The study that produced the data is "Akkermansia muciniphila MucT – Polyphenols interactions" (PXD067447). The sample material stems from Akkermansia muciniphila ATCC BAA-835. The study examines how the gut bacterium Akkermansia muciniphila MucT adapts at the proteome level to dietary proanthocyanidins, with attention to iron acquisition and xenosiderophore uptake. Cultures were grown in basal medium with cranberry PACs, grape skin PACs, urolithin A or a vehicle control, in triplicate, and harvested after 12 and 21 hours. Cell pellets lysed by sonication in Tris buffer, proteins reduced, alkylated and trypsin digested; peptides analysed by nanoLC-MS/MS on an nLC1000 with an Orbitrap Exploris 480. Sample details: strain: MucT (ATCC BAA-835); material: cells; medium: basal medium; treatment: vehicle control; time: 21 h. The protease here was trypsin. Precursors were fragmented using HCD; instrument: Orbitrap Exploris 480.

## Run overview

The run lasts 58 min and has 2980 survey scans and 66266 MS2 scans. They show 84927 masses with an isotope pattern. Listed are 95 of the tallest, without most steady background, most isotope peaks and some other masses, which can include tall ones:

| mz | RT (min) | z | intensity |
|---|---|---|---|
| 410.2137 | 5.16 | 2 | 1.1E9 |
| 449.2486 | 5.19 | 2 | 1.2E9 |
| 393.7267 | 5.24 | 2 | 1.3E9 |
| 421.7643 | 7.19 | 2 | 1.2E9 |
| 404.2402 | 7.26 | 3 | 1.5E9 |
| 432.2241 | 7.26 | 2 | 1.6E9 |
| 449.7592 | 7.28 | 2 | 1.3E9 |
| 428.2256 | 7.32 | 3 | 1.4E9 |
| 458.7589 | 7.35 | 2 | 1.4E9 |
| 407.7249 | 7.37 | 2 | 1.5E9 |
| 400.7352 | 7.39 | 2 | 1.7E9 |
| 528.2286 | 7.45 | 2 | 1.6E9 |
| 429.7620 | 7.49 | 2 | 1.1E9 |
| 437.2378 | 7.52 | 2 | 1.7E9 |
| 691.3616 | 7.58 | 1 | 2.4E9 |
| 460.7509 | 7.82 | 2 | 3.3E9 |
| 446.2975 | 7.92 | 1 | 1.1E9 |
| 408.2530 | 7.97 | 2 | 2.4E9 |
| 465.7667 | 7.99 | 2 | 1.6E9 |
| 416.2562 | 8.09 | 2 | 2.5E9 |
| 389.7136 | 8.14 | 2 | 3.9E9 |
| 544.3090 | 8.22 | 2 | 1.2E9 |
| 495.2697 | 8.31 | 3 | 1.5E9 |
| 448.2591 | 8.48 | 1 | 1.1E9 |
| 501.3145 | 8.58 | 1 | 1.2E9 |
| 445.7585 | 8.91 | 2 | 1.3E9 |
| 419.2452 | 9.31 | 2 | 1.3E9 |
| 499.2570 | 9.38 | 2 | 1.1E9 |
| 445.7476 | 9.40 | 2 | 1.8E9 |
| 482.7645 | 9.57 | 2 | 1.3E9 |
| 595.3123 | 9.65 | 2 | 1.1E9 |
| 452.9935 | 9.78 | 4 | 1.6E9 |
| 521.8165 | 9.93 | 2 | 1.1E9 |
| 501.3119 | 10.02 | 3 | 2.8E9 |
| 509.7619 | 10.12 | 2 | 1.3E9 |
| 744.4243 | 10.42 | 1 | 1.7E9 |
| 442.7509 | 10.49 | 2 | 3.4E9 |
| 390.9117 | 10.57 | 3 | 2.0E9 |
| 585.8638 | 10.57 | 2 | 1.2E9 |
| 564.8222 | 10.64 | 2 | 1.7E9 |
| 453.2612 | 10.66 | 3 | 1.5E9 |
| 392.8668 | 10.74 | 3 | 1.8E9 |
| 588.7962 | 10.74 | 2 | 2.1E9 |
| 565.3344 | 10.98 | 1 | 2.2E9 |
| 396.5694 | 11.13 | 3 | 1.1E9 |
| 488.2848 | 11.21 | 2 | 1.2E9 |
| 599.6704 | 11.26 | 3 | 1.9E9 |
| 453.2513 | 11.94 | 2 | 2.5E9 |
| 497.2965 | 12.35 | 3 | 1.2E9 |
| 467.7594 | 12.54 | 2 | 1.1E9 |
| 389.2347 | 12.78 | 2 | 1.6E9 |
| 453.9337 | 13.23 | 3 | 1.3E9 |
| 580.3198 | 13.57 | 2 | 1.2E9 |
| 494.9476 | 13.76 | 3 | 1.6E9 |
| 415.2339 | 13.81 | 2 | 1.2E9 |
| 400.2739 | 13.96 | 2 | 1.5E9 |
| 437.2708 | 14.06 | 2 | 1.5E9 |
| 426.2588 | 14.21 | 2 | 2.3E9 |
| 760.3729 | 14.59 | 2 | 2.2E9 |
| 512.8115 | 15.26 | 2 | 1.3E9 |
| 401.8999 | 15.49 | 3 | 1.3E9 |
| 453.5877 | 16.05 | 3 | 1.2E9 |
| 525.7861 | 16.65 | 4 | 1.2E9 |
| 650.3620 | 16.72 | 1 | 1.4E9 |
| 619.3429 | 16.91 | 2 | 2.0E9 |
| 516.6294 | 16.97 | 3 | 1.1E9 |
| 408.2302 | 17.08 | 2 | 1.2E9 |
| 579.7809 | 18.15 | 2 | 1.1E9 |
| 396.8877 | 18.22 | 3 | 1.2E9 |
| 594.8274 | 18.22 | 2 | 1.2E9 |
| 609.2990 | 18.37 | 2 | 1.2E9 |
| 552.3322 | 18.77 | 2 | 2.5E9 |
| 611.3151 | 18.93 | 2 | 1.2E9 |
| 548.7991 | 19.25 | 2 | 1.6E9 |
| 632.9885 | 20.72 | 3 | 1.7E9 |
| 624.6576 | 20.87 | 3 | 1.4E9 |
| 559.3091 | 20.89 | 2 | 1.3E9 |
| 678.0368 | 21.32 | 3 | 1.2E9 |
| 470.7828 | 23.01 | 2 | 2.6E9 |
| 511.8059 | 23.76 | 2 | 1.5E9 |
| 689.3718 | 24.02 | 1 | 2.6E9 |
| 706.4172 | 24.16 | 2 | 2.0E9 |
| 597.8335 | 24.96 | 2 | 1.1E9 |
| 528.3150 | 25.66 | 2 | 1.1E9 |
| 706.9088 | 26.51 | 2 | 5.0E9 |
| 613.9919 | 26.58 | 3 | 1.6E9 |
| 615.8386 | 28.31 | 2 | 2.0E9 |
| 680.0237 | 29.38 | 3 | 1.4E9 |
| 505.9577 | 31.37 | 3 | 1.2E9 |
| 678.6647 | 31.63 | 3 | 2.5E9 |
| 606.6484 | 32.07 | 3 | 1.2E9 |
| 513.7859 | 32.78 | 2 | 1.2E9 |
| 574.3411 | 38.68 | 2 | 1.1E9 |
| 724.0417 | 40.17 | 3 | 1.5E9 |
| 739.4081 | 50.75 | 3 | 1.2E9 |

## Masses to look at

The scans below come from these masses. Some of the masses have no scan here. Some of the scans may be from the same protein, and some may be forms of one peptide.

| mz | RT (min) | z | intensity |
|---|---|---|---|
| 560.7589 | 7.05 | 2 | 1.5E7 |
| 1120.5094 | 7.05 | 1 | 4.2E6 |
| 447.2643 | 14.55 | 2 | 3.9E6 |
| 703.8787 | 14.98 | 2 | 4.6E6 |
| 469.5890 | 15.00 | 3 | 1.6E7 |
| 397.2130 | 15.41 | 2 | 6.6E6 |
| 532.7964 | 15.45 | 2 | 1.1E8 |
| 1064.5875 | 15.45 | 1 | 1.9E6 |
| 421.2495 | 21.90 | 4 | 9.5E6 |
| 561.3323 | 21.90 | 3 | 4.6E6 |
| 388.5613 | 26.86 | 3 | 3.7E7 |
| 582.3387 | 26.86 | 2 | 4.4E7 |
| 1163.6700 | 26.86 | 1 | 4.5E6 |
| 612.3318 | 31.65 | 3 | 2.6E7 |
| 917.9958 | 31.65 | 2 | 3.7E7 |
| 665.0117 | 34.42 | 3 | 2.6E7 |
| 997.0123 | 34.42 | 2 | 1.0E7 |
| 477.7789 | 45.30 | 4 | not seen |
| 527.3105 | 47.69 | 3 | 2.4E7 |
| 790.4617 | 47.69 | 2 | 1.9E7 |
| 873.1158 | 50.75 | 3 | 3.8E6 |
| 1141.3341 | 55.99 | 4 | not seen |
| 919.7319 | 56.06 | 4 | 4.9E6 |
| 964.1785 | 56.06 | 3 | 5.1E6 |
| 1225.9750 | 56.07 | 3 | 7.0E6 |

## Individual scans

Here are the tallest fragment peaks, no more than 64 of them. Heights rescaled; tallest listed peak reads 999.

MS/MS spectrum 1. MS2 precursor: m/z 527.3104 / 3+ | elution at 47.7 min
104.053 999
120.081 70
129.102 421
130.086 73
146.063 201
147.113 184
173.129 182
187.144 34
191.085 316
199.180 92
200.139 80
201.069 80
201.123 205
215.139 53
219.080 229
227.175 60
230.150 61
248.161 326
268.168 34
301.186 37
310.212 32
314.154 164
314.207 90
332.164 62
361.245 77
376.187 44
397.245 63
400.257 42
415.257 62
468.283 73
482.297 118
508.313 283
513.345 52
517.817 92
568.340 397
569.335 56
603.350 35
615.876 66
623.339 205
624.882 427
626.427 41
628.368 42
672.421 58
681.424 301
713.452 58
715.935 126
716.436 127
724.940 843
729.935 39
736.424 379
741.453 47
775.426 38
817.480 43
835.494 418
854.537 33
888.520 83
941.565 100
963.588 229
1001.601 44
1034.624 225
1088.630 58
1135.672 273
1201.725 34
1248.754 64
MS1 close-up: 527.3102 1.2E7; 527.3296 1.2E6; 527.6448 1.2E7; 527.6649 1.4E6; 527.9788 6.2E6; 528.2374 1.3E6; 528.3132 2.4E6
Match: MSLLTAKVLDFLTK 99%
Ion assignments:
- imm. M, 104.053
- y13^2, 724.940
- y11^2, 624.882
- y1-H2O, 129.102
- y7, 835.494
- y10^2, 568.340
- y6, 736.424
- y2, 248.161
- a2, 191.085
- y12^2, 681.424
- y4, 508.313
- y10, 1135.672
- y8, 963.588
- b2, 219.080
- y9, 1034.624
- SL internal, 201.123
- y5, 623.339
- y1, 147.113
- SL-CO internal, 173.129
- b3-H2O, 314.154
- y13-H2O^2 M+1, 716.436
- y13-H2O^2, 715.935
- y8^2, 482.297
- LL-CO internal, 199.180
- y9^2, 517.817
- SLL internal, 314.207
- AK internal, 200.139
- b2-H2O, 201.069
- y3, 361.245
- y1-NH3, 130.086
- imm. F, 120.081
- y11-H2O^2, 615.876
- y11, 1248.754
- SLLT internal, 415.257
- b3, 332.164
- y2-H2O, 230.150
- LL internal, 227.175
- y12-H2O^2, 672.421
- LT internal, 215.139
- LDF internal, 376.187
- y7-H2O, 817.480
- TAKV internal, 400.257
- TAK internal, 301.186
- LT-CO internal, 187.144

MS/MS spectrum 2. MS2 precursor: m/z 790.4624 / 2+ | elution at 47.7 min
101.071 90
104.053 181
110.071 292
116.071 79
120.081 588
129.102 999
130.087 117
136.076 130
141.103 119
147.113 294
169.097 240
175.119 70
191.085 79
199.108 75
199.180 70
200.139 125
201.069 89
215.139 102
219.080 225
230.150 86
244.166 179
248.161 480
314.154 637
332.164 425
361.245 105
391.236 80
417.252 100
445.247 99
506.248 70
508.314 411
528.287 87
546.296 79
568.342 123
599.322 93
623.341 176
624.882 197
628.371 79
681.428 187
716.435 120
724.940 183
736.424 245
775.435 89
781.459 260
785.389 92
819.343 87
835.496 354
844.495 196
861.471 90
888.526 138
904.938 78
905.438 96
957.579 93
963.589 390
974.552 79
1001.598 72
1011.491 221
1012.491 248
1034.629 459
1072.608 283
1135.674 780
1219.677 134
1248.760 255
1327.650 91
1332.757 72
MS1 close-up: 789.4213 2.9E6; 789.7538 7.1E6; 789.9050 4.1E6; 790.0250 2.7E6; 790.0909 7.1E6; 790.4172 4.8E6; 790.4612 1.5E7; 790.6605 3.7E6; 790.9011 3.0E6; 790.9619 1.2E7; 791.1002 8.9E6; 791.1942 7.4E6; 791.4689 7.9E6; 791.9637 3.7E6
The same neutral mass as scan 1, in a different charge state and at about the same time. Recurring here: scan 1's y8, y9, y10, y10^2, y11, y11^2, y12^2 and y13^2.
Match: MSLLTAKVLDFLTK 99%
Ion assignments:
- y1-H2O, 129.102
- y10, 1135.674
- b3-H2O, 314.154
- imm. F, 120.081
- y2, 248.161
- y9, 1034.629
- b3, 332.164
- y4, 508.314
- y8, 963.589
- y7, 835.496
- y1, 147.113
- b10, 1072.608
- parent-H2O^2, 781.459
- y11, 1248.760
- y6, 736.424
- b2, 219.080
- y11^2, 624.882
- b8, 844.495
- y12^2, 681.428
- y13^2, 724.940
- imm. M, 104.053
- y5, 623.341
- b11, 1219.677
- AK internal, 200.139
- y10^2, 568.342
- y1-NH3, 130.087
- y3, 361.245
- LT internal, 215.139
- a4, 417.252
- b4, 445.247
- b6-H2O, 599.322
- b9, 957.579
- b2-H2O, 201.069
- b5-H2O, 528.287
- y2-H2O, 230.150
- a2, 191.085
- b5, 546.296
- b12, 1332.757
Likely co-fragmented peptide: KNIFDTDAFAKYAADHQFVLLELDFPK, charge 4, m/z 789.90; its peaks: y2 244.166, y3 391.236, y7 861.471, b8 905.438, y8 974.552

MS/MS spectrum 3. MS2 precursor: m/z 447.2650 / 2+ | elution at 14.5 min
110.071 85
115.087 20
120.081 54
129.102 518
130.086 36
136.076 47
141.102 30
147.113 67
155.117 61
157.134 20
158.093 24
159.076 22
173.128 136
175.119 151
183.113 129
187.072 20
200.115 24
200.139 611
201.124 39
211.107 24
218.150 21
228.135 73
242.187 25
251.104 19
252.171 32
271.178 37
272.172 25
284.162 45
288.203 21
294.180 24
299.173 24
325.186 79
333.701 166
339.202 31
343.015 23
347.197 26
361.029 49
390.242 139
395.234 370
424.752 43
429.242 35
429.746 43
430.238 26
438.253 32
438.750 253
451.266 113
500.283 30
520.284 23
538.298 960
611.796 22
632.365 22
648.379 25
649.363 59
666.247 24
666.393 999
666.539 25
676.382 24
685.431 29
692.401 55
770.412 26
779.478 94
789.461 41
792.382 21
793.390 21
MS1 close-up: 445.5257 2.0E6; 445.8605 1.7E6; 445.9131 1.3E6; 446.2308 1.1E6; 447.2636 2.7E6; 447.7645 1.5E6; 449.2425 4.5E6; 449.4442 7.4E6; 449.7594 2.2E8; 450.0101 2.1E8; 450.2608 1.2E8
Match: NLKSYIR 99%
Ion assignments:
- y5, 666.393
- y4, 538.298
- a2, 200.139
- parent-NH3^2, 438.750
- y5^2, 333.701
- y1, 175.119
- y6^2, 390.242
- y3, 451.266
- y6, 779.478
- y5-NH3^2, 325.186
- b2, 228.135
- y5-NH3, 649.363
- imm. Y, 136.076
- y2-NH3, 271.178
- b3-NH3, 339.202
- y5-H2O, 648.379
- LK internal, 242.187
- y1-NH3, 158.093
- b2-NH3, 211.107
- y4-H2O, 520.284
- y2, 288.203
- SY internal, 251.104

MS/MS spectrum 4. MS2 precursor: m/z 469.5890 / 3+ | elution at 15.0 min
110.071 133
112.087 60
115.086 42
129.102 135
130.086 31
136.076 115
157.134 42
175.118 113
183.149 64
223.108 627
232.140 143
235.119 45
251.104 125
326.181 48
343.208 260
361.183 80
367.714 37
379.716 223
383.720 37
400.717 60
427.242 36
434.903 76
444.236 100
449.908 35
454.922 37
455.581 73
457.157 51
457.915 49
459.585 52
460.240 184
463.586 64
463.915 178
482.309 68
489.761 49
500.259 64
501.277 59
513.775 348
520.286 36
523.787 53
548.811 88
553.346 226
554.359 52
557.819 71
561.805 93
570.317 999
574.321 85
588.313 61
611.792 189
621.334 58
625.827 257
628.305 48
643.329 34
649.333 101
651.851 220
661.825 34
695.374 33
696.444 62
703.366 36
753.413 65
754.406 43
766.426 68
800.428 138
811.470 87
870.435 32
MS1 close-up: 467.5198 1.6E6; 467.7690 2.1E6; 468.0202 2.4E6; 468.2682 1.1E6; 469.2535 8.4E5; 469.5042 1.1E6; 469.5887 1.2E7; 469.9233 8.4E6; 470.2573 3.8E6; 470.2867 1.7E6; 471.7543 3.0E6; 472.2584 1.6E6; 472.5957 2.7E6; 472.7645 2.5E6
Match: SYIRELQREGR 99%
Ion assignments:
- y9-NH3^2, 570.317
- a2, 223.108
- y8-NH3^2, 513.775
- y6^2, 379.716
- y10-NH3^2, 651.851
- parent-NH3^3, 463.915
- y2, 232.140
- b2, 251.104
- imm. Y, 136.076
- y1, 175.118
- b5, 649.333
- y7^2, 444.236
- y3, 361.183
- parent-H2O^3, 463.586
- y4-NH3, 500.259
- b9^2, 588.313
- imm. R-NH3, 112.087
- a5, 621.334
- b8^2, 523.787
- y5-NH3, 628.305
- b4, 520.286
- y7-NH3, 870.435

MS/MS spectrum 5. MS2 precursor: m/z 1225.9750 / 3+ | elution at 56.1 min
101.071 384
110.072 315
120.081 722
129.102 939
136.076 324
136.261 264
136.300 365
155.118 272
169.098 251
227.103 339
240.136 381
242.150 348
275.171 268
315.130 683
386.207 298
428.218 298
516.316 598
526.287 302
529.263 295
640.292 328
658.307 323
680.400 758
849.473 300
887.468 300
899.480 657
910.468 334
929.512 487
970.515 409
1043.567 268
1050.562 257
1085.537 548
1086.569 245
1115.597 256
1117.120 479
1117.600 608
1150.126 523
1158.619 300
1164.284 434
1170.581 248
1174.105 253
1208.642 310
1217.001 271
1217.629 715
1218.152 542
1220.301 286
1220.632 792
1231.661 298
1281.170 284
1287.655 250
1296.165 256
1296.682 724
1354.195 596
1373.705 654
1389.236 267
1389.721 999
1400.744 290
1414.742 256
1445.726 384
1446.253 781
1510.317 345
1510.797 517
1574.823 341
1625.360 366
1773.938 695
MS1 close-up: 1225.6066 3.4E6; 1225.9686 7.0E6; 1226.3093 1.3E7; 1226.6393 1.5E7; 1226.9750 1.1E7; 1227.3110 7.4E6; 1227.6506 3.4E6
Match: ADQITEKLADMLDFNLPEAVVEREVYGILQQK 90%
Ion assignments:
- y1-H2O, 129.102
- parent-NH3^3 M+1, 1220.632
- imm. F, 120.081
- b3, 315.130
- b8, 899.480
- y4, 516.316
- b10, 1085.537
- y16^2, 929.512
- b9, 970.515
- imm. Q, 101.071
- b6-H2O, 640.292
- imm. Y, 136.076
- b6, 658.307
- y7, 849.473
- y3-NH3, 386.207
- b4, 428.218
- b5, 529.263
- parent-NH3^3, 1220.301
- y2, 275.171
- y24^2, 1389.236
- y22^2, 1296.165
- y20^2, 1174.105
- y22-NH3^2, 1287.655

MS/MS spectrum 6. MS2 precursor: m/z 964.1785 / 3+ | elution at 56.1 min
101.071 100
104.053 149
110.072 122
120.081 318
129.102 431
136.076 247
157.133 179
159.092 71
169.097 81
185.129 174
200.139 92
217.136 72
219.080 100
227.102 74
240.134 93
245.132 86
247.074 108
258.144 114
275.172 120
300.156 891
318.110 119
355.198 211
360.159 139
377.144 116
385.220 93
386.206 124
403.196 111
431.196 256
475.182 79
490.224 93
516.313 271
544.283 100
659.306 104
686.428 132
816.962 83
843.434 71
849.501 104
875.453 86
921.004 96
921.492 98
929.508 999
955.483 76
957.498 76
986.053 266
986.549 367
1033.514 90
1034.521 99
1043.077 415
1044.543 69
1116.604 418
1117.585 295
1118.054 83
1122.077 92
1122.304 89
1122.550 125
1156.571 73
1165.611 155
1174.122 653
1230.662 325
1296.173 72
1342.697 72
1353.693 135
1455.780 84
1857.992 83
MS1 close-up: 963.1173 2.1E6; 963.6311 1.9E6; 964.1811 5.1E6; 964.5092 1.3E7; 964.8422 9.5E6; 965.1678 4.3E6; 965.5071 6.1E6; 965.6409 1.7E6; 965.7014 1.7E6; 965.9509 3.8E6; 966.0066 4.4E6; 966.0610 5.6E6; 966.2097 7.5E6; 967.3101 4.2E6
Relative to scan 5, this peptide measures about 785.39 Da lighter. Shared peaks include scan 5's y2, y4, y16^2, y20^2 and y22^2. Moved by the same mass: scan 5's b9 to 185.129 (b2 here), b10 to 300.156 (b3 here).
Match: LADMLDFNLPEAVVEREVYGILQQK 90%
Ion assignments:
- y16^2, 929.508
- b3, 300.156
- y20^2, 1174.122
- y1-H2O, 129.102
- y19^2, 1116.604
- y18^2, 1043.077
- y17^2 M+1, 986.549
- y21^2, 1230.662
- imm. F, 120.081
- y4, 516.313
- y17^2, 986.053
- b4, 431.196
- imm. Y, 136.076
- a2, 157.133
- b2, 185.129
- y20-NH3^2, 1165.611
- imm. M, 104.053
- DML internal, 360.159
- y23^2, 1353.693
- y6, 686.428
- b20-H2O^2, 1122.550
- y3-NH3, 386.206
- y2, 275.172
- ADM internal, 318.110
- DFN internal, 377.144
- y2-NH3, 258.144
- DM internal, 247.074
- b6, 659.306
- imm. Q, 101.071
- DM-CO internal, 219.080
- b5, 544.283
- b9 M+1, 1034.521
- y16-NH3^2, 921.004
- y3-H2O, 385.220
- b9, 1033.514
- ML internal, 245.132
- y16, 1857.992
- PE internal, 227.102
- y22^2, 1296.173
- ML-CO internal, 217.136

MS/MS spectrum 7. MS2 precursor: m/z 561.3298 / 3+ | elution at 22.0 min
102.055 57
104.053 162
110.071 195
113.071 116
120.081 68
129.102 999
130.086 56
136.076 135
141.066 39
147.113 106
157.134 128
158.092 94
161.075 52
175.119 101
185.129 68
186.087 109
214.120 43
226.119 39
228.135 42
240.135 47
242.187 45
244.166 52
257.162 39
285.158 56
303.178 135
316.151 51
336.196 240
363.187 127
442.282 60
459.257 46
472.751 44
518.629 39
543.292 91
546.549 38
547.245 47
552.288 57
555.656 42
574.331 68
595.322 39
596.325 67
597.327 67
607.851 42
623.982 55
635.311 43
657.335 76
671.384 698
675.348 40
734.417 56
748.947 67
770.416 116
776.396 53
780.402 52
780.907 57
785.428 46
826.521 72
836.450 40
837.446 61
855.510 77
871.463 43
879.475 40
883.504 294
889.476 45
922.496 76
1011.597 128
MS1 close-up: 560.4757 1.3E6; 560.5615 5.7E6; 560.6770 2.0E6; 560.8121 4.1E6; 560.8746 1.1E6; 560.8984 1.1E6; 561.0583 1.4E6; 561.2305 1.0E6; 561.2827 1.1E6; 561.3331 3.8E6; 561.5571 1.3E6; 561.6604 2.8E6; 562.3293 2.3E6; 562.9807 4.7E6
Match: NASLRDLLKPGDRVK 99%
Ion assignments:
- y1-H2O, 129.102
- y6, 671.384
- b8, 883.504
- y6^2, 336.196
- b9, 1011.597
- b7, 770.416
- b2, 186.087
- y1, 147.113
- a2, 158.092
- a8, 855.510
- b6, 657.335
- y5, 574.331
- y13^2, 748.947
- y1-NH3, 130.086
- parent-NH3^3, 555.656

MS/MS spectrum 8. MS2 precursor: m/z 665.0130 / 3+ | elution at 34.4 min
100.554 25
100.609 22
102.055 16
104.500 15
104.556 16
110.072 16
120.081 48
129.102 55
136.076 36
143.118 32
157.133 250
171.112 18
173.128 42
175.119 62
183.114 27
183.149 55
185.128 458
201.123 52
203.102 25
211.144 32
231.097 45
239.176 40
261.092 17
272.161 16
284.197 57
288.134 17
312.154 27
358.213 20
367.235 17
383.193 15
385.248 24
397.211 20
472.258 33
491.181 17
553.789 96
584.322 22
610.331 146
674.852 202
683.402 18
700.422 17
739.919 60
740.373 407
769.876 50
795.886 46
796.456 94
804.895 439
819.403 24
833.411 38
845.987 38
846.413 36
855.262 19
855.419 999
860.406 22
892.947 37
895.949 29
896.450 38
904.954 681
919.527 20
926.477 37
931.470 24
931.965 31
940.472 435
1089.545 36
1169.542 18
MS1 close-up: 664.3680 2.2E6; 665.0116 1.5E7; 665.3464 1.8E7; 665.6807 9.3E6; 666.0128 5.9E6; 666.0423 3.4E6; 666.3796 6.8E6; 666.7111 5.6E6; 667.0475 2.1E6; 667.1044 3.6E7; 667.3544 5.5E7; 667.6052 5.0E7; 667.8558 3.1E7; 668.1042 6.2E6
Match: IAVTEMELYNEVARQAR 99%
Ion assignments:
- y14^2, 855.419
- y15^2, 904.954
- b2, 185.128
- y13^2, 804.895
- y16^2, 940.472
- y12^2, 740.373
- a2, 157.133
- y11^2, 674.852
- y10^2, 610.331
- y9^2, 553.789
- y1, 175.119
- b3, 284.197
- VT internal, 201.123
- y13-H2O^2, 795.886
- TE internal, 231.097
- VT-CO internal, 173.128
- y15-H2O^2 M+1, 896.450
- y8-NH3, 926.477
- imm. Y, 136.076
- y14-H2O^2, 846.413
- y9-NH3, 1089.545
- y8^2, 472.258
- AV-CO internal, 143.118
- y16-NH3^2, 931.965
- y15-H2O^2, 895.949
- VT-H2O internal, 183.114
- TE-CO internal, 203.102
- b4, 385.248
- y16-H2O^2, 931.470
- y5-NH3, 584.322
- AV internal, 171.112
- y6-NH3, 683.402
- EM internal, 261.092
- TEME internal, 491.181
- b4-H2O, 367.235
- y6, 700.422
- AVT internal, 272.161
- imm. E, 102.055

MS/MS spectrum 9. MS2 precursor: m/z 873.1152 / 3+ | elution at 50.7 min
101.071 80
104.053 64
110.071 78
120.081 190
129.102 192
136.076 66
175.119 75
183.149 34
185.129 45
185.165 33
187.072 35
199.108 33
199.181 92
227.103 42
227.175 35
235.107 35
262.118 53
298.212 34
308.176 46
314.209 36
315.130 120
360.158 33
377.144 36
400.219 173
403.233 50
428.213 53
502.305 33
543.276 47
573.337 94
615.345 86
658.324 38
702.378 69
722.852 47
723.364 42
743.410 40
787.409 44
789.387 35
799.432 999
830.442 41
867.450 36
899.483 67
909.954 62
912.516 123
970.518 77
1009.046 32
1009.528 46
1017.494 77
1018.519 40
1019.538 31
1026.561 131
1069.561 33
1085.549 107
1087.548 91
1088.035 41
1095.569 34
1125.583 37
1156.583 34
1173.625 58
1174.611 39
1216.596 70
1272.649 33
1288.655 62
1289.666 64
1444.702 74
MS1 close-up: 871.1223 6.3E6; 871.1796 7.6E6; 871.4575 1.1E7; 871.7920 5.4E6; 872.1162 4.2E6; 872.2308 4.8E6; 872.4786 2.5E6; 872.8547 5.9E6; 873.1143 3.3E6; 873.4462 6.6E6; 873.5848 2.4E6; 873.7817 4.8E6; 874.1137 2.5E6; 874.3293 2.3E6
Compared with scan 5, the neutral mass is about 1058.58 Da lighter. The peaks in common include scan 5's b3, b4, b8, b9 and b10. Moved by the same mass, divided by the ion's charge: scan 5's y16^2 to 400.219 (y7^2 here).
Match: ADQITEKLADMLDFNLPEAVVER 99%
Ion assignments:
- y7, 799.432
- imm. F, 120.081
- y7^2, 400.219
- y9, 1026.561
- y8, 912.516
- b3, 315.130
- b10, 1085.549
- y5, 573.337
- imm. Q, 101.071
- b9, 970.518
- y1, 175.119
- b13, 1444.702
- b11, 1216.596
- y6, 702.378
- b8, 899.483
- imm. M, 104.053
- y11 M+1, 1289.666
- y11, 1288.655
- b16^2, 909.954
- y10, 1173.625
- FN internal, 262.118
- b4, 428.213
- y3, 403.233
- b10^2, 543.276
- b13^2, 722.852
- y9-NH3, 1009.528
- LA internal, 185.129
- PE internal, 227.103
- DFN internal, 377.144
- b2, 187.072
- y19^2, 1095.569
- DML internal, 360.158
- y4, 502.305
- PE-CO internal, 199.108

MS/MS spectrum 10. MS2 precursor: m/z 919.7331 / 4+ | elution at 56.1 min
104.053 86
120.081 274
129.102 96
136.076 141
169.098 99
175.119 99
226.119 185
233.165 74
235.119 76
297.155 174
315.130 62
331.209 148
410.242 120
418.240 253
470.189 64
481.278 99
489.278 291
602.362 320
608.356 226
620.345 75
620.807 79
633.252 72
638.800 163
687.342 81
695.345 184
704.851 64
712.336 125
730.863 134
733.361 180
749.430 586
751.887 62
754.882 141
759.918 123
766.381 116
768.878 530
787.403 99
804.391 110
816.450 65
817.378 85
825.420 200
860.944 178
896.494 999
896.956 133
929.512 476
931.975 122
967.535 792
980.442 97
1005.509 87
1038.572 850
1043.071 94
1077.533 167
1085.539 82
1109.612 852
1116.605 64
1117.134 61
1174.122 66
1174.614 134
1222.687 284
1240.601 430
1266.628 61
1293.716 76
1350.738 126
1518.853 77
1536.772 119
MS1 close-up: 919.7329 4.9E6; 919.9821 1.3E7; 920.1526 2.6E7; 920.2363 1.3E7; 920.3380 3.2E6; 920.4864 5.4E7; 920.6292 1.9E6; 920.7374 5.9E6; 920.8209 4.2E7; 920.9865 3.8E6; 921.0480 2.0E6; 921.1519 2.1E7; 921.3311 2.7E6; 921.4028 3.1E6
Same neutral mass as scan 5, at another charge and at about the same time. Shared peaks include that scan's b3, b10, y16^2 and y20^2.
Match: ADQITEKLADMLDFNLPEAVVEREVYGILQQK 60%; another sequence or form 40%
Ion assignments:
- y16^2, 929.512
- imm. F, 120.081
- y10-H2O^2, 608.356
- imm. Y, 136.076
- y20^2 M+1, 1174.614
- y1-H2O, 129.102
- y18^2, 1043.071
- imm. M, 104.053
- b10, 1085.539
- y20^2, 1174.122
- y14^2, 816.450
- y19^2, 1116.605
- b3, 315.130
Likely co-fragmented peptide: FLPHIPQEDYPAGALAAAFFIASGVR, charge 3, m/z 920.15; its peaks: y1 175.119, y3 331.209, y4 418.240, y5 489.278, y6 602.362, y7 749.430, y8 896.494, y9 967.535, y10 1038.572, b9 1077.533, y11 1109.612, y12 1222.687, b10 1240.601, y16 1518.853

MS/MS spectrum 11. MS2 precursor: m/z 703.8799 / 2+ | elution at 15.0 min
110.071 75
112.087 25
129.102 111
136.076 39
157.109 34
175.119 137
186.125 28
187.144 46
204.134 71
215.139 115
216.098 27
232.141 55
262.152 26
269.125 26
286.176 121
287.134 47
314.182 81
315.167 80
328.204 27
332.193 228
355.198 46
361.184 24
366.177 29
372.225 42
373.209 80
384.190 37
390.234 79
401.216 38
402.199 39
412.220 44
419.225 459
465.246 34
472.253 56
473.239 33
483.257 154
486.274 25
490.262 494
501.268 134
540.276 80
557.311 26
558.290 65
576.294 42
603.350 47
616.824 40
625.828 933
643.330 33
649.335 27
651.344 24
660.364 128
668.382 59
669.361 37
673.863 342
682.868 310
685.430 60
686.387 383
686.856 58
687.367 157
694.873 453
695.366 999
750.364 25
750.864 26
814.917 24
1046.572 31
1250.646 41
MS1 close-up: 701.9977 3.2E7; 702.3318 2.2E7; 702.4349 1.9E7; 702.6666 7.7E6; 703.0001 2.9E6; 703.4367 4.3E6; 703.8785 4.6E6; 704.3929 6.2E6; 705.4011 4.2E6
Same neutral mass as scan 4, at another charge and at about the same time. Shared peaks include scan 4's b5, y1, y2 and y3.
Match: SYIRELQREGR 99%
Ion assignments:
- parent-NH3^2, 695.366
- parent-H2O^2, 694.873
- y1, 175.119
- y10^2, 660.364
- y2, 232.141
- b10^2, 616.824
- imm. Y, 136.076
- y1-H2O, 157.109
- b8, 1046.572
- b5, 649.335
- imm. R-NH3, 112.087
- y3, 361.184

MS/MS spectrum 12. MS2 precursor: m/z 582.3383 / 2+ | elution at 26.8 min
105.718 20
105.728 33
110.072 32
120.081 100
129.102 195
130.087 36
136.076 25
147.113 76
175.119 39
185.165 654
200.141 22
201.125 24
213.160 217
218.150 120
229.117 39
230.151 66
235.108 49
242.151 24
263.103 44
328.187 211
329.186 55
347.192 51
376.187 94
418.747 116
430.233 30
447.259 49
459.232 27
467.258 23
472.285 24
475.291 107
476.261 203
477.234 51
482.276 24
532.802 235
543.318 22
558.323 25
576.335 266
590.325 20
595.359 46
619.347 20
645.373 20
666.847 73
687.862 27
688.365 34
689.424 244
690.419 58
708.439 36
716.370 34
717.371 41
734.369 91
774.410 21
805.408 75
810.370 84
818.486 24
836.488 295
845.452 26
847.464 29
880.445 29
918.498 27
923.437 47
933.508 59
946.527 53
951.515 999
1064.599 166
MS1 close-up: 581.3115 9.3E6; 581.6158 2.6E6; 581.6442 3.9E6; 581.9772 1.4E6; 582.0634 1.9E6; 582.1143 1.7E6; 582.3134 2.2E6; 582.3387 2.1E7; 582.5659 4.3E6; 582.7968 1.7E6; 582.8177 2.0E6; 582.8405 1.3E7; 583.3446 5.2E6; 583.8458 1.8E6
Match: VLDFLTKEAK 99%
Ion assignments:
- y8, 951.515
- a2, 185.165
- y7, 836.488
- y5, 576.335
- y6, 689.424
- y9^2, 532.802
- b2, 213.160
- b3, 328.187
- y8^2, 476.261
- y1-H2O, 129.102
- y9, 1064.599
- y2, 218.150
- y7^2, 418.747
- y4, 475.291
- imm. F, 120.081
- LDF internal, 376.187
- y1, 147.113
- TK internal, 230.151
- y8-H2O, 933.508
- y3-H2O, 329.186
- b8, 946.527
- y3, 347.192
- DFLT internal, 477.234
- DF-CO internal, 235.108
- DF internal, 263.103
- LD internal, 229.117
- y1-NH3, 130.087
- y5-H2O, 558.323
- y2-NH3, 201.125
- y8-H2O^2, 467.258
- y2-H2O, 200.141

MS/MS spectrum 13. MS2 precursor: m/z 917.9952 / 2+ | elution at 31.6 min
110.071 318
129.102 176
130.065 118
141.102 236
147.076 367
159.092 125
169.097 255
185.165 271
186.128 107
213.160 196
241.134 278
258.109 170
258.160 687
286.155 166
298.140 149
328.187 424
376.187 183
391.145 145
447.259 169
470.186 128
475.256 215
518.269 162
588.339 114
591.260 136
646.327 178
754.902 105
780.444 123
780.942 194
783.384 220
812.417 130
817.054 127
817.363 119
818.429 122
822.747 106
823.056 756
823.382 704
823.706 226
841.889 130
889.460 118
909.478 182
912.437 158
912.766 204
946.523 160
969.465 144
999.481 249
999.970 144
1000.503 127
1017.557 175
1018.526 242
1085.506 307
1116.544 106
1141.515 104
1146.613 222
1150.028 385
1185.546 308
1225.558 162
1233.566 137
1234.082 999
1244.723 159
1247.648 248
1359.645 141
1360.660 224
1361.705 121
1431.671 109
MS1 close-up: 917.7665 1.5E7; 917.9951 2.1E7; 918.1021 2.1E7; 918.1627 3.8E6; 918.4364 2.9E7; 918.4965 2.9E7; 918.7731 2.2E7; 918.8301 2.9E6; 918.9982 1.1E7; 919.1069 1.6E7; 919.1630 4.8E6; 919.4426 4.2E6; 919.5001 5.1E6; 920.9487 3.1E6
Compared with scan 12, this peptide measures about 671.31 Da heavier. The peaks in common include scan 12's b2, b3 and b8. Moved by the same mass: scan 12's y1 to 818.429 (y7 here), y2 to 889.460 (y8 here), y4 to 1146.613 (y10 here), y5 to 1247.648 (y11 here).
Match: VLDFLTKEAKVTVDEQ 99%
Ion assignments:
- b3, 328.187
- y1, 147.076
- a2, 185.165
- y11, 1247.648
- y10, 1146.613
- b4, 475.256
- b2, 213.160
- b14^2 M+1, 780.942
- LDF internal, 376.187
- parent-NH3^2, 909.478
- b9, 1017.557
- y2-H2O, 258.109
- a4, 447.259
- b8, 946.523
- b11, 1244.723
- y3, 391.145
- y5, 591.260
- y9-H2O, 1000.503
- b14^2, 780.444
- y7, 818.429
- y8, 889.460
- b5, 588.339
Likely co-fragmented peptide: WVPAEGDTTINHAGWFWHQGQASR, charge 3, m/z 917.77; its peaks: b2 286.155, y5 518.269, y6 646.327, y7 783.384, y8 969.465

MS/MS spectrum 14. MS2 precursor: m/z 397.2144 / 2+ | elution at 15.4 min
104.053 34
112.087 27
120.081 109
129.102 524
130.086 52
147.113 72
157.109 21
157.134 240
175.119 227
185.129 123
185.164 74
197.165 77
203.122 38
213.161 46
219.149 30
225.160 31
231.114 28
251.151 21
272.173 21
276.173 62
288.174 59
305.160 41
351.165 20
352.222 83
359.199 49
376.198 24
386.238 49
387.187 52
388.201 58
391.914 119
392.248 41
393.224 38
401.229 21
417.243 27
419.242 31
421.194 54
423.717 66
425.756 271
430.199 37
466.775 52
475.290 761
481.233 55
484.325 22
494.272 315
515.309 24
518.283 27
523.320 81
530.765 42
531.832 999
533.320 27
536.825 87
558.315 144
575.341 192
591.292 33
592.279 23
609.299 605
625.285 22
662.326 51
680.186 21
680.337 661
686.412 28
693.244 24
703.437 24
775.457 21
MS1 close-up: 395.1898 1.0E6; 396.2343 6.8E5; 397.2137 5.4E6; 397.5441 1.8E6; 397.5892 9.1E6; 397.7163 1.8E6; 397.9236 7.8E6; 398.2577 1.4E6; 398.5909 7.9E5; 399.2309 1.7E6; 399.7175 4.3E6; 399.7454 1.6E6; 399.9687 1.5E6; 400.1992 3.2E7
Match: IADTAFR 99%
Ion assignments:
- y6, 680.337
- y5, 609.299
- y4, 494.272
- a2, 157.134
- y1, 175.119
- b2, 185.129
- imm. F, 120.081
- y6-H2O, 662.326
- y2-NH3, 305.160
- y3, 393.224
- y5-H2O, 591.292
- imm. R-NH3, 112.087
- y3-NH3, 376.198
- y1-H2O, 157.109

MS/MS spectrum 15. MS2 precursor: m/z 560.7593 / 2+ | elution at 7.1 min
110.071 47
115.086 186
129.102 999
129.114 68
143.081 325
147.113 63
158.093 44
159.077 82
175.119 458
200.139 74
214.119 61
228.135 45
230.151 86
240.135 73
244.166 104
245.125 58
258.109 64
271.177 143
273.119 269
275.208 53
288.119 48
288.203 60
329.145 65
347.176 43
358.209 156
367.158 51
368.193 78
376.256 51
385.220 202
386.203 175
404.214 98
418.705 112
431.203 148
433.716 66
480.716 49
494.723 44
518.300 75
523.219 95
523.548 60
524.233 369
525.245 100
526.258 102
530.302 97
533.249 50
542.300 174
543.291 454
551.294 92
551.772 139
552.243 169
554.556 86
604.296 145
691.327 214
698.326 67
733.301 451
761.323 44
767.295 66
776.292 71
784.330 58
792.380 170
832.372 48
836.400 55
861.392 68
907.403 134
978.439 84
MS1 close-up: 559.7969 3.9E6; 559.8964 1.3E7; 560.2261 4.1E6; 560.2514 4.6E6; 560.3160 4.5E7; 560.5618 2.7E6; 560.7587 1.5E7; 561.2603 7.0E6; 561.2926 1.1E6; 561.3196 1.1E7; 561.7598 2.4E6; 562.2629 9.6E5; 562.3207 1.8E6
Match: AAADTSAEKEQ 99%
Ion assignments:
- b2, 143.081
- y6, 691.327
- a2, 115.086
- y3-H2O, 386.203
- y7, 792.380
- parent-NH3^2, 552.243
- y5, 604.296
- y8, 907.403
- y10^2, 525.245
- y3, 404.214
- y9, 978.439
- b4, 329.145
- y2-H2O, 258.109
- b3, 214.119
- y9-H2O^2, 480.716
- ADT internal, 288.119

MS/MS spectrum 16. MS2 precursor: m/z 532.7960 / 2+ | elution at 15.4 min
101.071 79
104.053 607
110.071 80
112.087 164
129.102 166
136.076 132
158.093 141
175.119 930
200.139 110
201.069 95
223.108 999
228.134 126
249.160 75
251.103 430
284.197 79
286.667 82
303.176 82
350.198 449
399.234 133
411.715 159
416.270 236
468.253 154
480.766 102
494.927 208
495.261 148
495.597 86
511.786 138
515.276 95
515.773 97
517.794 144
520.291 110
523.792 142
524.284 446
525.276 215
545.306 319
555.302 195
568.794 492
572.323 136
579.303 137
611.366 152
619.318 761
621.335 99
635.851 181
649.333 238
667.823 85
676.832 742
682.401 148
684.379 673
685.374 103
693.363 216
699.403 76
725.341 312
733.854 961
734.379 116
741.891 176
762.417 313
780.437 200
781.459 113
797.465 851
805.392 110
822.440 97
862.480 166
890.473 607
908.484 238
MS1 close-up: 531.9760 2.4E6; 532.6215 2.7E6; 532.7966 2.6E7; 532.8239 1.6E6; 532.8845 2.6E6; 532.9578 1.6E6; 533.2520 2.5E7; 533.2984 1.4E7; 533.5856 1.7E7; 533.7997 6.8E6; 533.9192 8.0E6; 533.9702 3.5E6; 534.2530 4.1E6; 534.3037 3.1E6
Relative to scan 4, the neutral mass is about 342.17 Da lighter. The peaks in common include that scan's b2, b4, b5 and y1.
Match: SYIRELQR 99%
Ion assignments:
- a2, 223.108
- y1, 175.119
- y6-NH3, 797.465
- y5-NH3, 684.379
- b7, 890.473
- parent-NH3^2, 524.284
- b2, 251.103
- y4, 545.306
- b6, 762.417
- b5, 649.333
- a7, 862.480
- imm. R-NH3, 112.087
- parent-H2O^2, 523.792
- y1-NH3, 158.093
- y3-NH3, 399.234
- imm. Y, 136.076
- b4, 520.291
- y7-NH3^2, 480.766
- a5, 621.335
- y2, 303.176
- imm. Q, 101.071

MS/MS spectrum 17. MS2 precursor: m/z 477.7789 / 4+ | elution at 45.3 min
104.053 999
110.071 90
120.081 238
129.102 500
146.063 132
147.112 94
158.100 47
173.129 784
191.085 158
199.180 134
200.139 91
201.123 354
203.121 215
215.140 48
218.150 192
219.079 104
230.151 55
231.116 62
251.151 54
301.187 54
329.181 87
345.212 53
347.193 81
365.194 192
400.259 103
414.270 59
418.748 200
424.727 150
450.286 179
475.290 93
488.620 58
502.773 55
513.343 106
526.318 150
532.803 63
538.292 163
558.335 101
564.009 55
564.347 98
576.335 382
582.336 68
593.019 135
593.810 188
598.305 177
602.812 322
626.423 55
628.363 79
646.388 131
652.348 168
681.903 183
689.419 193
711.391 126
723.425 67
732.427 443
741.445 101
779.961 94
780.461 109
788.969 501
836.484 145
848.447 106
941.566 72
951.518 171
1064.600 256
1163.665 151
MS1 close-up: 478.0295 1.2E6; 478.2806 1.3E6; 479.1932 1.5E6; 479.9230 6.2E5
Compared with scan 2, this peptide measures about 328.18 Da heavier. The peaks in common include that scan's b2 and y1. Moved by the same mass: scan 2's y2 to 576.335 (y5 here), y3 to 689.419 (y6 here), y4 to 836.484 (y7 here), y5 to 951.518 (y8 here), y6 to 1064.600 (y9 here).
Match: MSLLTAKVLDFLTKEAK 99%
Ion assignments:
- imm. M, 104.053
- y14^2, 788.969
- y1-H2O, 129.102
- y13^2, 732.427
- y5, 576.335
- y2-NH3, 201.123
- y9, 1064.600
- imm. F, 120.081
- y7^2, 418.748
- y6, 689.419
- y2, 218.150
- y12^2, 681.903
- y8, 951.518
- a2, 191.085
- y10, 1163.665
- y14^3, 526.318
- y7, 836.484
- y16^3, 593.019
- y11^2, 646.388
- y14-NH3^2, 780.461
- b2, 219.079
- y15^3 M+1, 564.347
- y14-H2O^2, 779.961
- y1, 147.112
- y4, 475.290
- y2-H2O, 200.139
- y3-H2O, 329.181
- y3, 347.193
- y10^2, 582.336
- y13-H2O^2, 723.425
- y9^2, 532.803
- LTAK internal, 414.270
- y13^3, 488.620
- y15^3, 564.009
- TK internal, 230.151
- TAK internal, 301.187
- y6^2, 345.212
- LT internal, 215.140

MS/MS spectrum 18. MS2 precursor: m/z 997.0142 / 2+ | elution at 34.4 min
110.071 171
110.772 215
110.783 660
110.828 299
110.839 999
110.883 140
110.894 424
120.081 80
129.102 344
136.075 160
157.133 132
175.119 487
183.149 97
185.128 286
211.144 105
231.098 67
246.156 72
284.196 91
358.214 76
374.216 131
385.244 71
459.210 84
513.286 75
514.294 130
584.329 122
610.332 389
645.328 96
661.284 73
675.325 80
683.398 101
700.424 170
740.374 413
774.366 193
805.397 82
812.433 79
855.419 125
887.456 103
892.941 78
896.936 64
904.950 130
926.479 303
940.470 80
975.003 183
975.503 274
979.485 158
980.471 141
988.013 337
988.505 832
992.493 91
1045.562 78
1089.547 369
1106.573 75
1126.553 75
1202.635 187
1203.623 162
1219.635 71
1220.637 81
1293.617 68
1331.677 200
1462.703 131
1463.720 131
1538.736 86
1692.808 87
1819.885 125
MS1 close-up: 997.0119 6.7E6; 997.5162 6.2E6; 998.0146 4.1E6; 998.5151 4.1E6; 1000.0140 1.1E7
The same neutral mass as scan 8, at another charge and at about the same time. The peaks in common include that scan's b4, y1, y6, y10^2, y12^2, y14^2, y15^2 and y16^2.
Match: IAVTEMELYNEVARQAR 99%
Ion assignments:
- parent-NH3^2, 988.505
- y1, 175.119
- y12^2, 740.374
- y10^2, 610.332
- y9-NH3, 1089.547
- parent-H2O^2, 988.013
- y8-NH3, 926.479
- b2, 185.128
- y11-NH3, 1331.677
- b7, 774.366
- y10-NH3, 1202.635
- y6, 700.424
- imm. Y, 136.075
- a2, 157.133
- b13, 1463.720
- y3, 374.216
- y12-NH3, 1462.703
- y15^2, 904.950
- b5, 514.294
- y14^2, 855.419
- y5-NH3, 584.329
- b8, 887.456
- y6-NH3, 683.398
- b6, 645.328
- b3, 284.196
- y14-NH3, 1692.808
- y16^2, 940.470
- y7-NH3, 812.433
- y4-NH3, 513.286
- y9, 1106.573
- y2, 246.156
- b4, 385.244
- b11, 1293.617
- TE internal, 231.098

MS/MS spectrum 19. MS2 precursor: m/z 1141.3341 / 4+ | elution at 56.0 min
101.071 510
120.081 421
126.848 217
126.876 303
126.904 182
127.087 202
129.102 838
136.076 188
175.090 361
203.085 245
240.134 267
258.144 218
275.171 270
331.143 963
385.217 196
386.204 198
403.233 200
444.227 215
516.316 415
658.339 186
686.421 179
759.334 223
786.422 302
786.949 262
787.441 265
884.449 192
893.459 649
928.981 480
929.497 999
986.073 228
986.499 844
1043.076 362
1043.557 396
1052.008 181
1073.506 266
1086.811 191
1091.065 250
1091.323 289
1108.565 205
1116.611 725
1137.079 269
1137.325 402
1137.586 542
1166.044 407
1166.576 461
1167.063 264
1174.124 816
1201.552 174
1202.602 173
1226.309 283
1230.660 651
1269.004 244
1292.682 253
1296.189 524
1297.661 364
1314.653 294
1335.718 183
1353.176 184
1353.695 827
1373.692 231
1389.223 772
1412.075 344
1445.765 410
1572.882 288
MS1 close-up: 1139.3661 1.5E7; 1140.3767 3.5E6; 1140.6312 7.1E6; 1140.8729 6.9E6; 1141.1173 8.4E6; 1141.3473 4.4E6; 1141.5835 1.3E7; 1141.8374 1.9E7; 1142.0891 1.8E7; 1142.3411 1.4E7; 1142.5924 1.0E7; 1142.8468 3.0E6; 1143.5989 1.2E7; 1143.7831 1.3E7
Compared with scan 5, this peptide measures about 886.40 Da heavier. Recurring here: scan 5's y2, y4, y16^2, y20^2, y22^2 and y24^2. Shifted by that mass: scan 5's b3 to 1201.552 (b11 here).
Match: AMQIDEAKADQITEKLADMLDFNLPEAVVEREVYGILQQK 99%
Ion assignments:
- y16^2, 929.497
- b3, 331.143
- b18^2, 986.499
- y1-H2O, 129.102
- y23^2, 1353.695
- y20^2, 1174.124
- y24^2, 1389.223
- y19^2, 1116.611
- y21^2, 1230.660
- b16^2, 893.459
- parent-NH3^4 M+2, 1137.586
- y22^2, 1296.189
- imm. Q, 101.071
- b17^2, 928.981
- imm. F, 120.081
- y4, 516.316
- y25^2, 1445.765
- b21^2, 1166.044
- parent-NH3^4 M+1, 1137.325
- y18^2, 1043.076
- a2, 175.090
- b12, 1314.653
- y2, 275.171
- parent-NH3^4, 1137.079
- b10, 1073.506
- b2, 203.085
- y36^3, 1373.692
- b7, 759.334
- y2-NH3, 258.144
- b4, 444.227
- b20^2, 1108.565
- y3, 403.233
- y3-NH3, 386.204
- b16-H2O^2, 884.449
- imm. Y, 136.076
- b24^2, 1353.176
- b19^2, 1052.008
- y6, 686.421
- b11, 1201.552

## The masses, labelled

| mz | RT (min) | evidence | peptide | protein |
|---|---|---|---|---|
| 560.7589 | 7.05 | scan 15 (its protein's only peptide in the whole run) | AAADTSAEKEQ | SNARE associated Golgi protein (B2UP92) (rests on one peptide) |
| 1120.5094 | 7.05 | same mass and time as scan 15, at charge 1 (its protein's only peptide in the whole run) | AAADTSAEKEQ | SNARE associated Golgi protein (B2UP92) (rests on one peptide) |
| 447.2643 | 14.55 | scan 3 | NLKSYIR | tig |
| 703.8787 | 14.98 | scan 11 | SYIRELQREGR | tig |
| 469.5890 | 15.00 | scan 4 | SYIRELQREGR | tig |
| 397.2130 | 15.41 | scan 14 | IADTAFR | Translation initiation factor IF-1 (B2UKM5) |
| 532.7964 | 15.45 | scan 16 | SYIRELQR | tig |
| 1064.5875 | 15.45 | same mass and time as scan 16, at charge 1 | SYIRELQR | tig |
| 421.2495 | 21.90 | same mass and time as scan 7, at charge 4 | NASLRDLLKPGDRVK | Translation initiation factor IF-1 (B2UKM5) |
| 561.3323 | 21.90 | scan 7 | NASLRDLLKPGDRVK | Translation initiation factor IF-1 (B2UKM5) |
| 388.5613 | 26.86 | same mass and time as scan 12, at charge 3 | VLDFLTKEAK | tig |
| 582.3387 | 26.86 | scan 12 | VLDFLTKEAK | tig |
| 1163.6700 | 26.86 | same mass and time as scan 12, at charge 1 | VLDFLTKEAK | tig |
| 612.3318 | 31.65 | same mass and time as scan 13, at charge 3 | VLDFLTKEAKVTVDEQ | tig |
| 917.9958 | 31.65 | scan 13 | VLDFLTKEAKVTVDEQ | tig |
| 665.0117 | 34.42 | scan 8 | IAVTEMELYNEVARQAR | tig |
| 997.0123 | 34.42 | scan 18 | IAVTEMELYNEVARQAR | tig |
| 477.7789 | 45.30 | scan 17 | MSLLTAKVLDFLTKEAK | tig |
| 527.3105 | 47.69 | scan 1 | MSLLTAKVLDFLTK | tig |
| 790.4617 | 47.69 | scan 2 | MSLLTAKVLDFLTK | tig |
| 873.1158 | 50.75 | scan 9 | ADQITEKLADMLDFNLPEAVVER | tig |
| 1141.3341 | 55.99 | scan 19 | AMQIDEAKADQITEKLADMLDFNLPEAVVEREVYGILQQK | tig |
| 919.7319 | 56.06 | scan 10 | ADQITEKLADMLDFNLPEAVVEREVYGILQQK (uncertain) | tig, if the peptide is right |
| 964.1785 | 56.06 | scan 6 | LADMLDFNLPEAVVEREVYGILQQK | tig |
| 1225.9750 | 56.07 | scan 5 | ADQITEKLADMLDFNLPEAVVEREVYGILQQK | tig |

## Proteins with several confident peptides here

- Scans 1, 2, 3, 4, 5, 6, 8, 9, 11, 12, 13, 16, 17, 18 and 19: 12 peptides of Trigger factor (tig, B2UQZ3). These scans cover residues 287-326, 374-390, 395-408 and 414-436 of its 436 residues. Scan 10 may belong here too.
- Scans 7 and 14: 2 peptides of Translation initiation factor IF-1 (Amuc_1324, B2UKM5). These scans cover residues 19-25 and 42-56 of its 74 residues.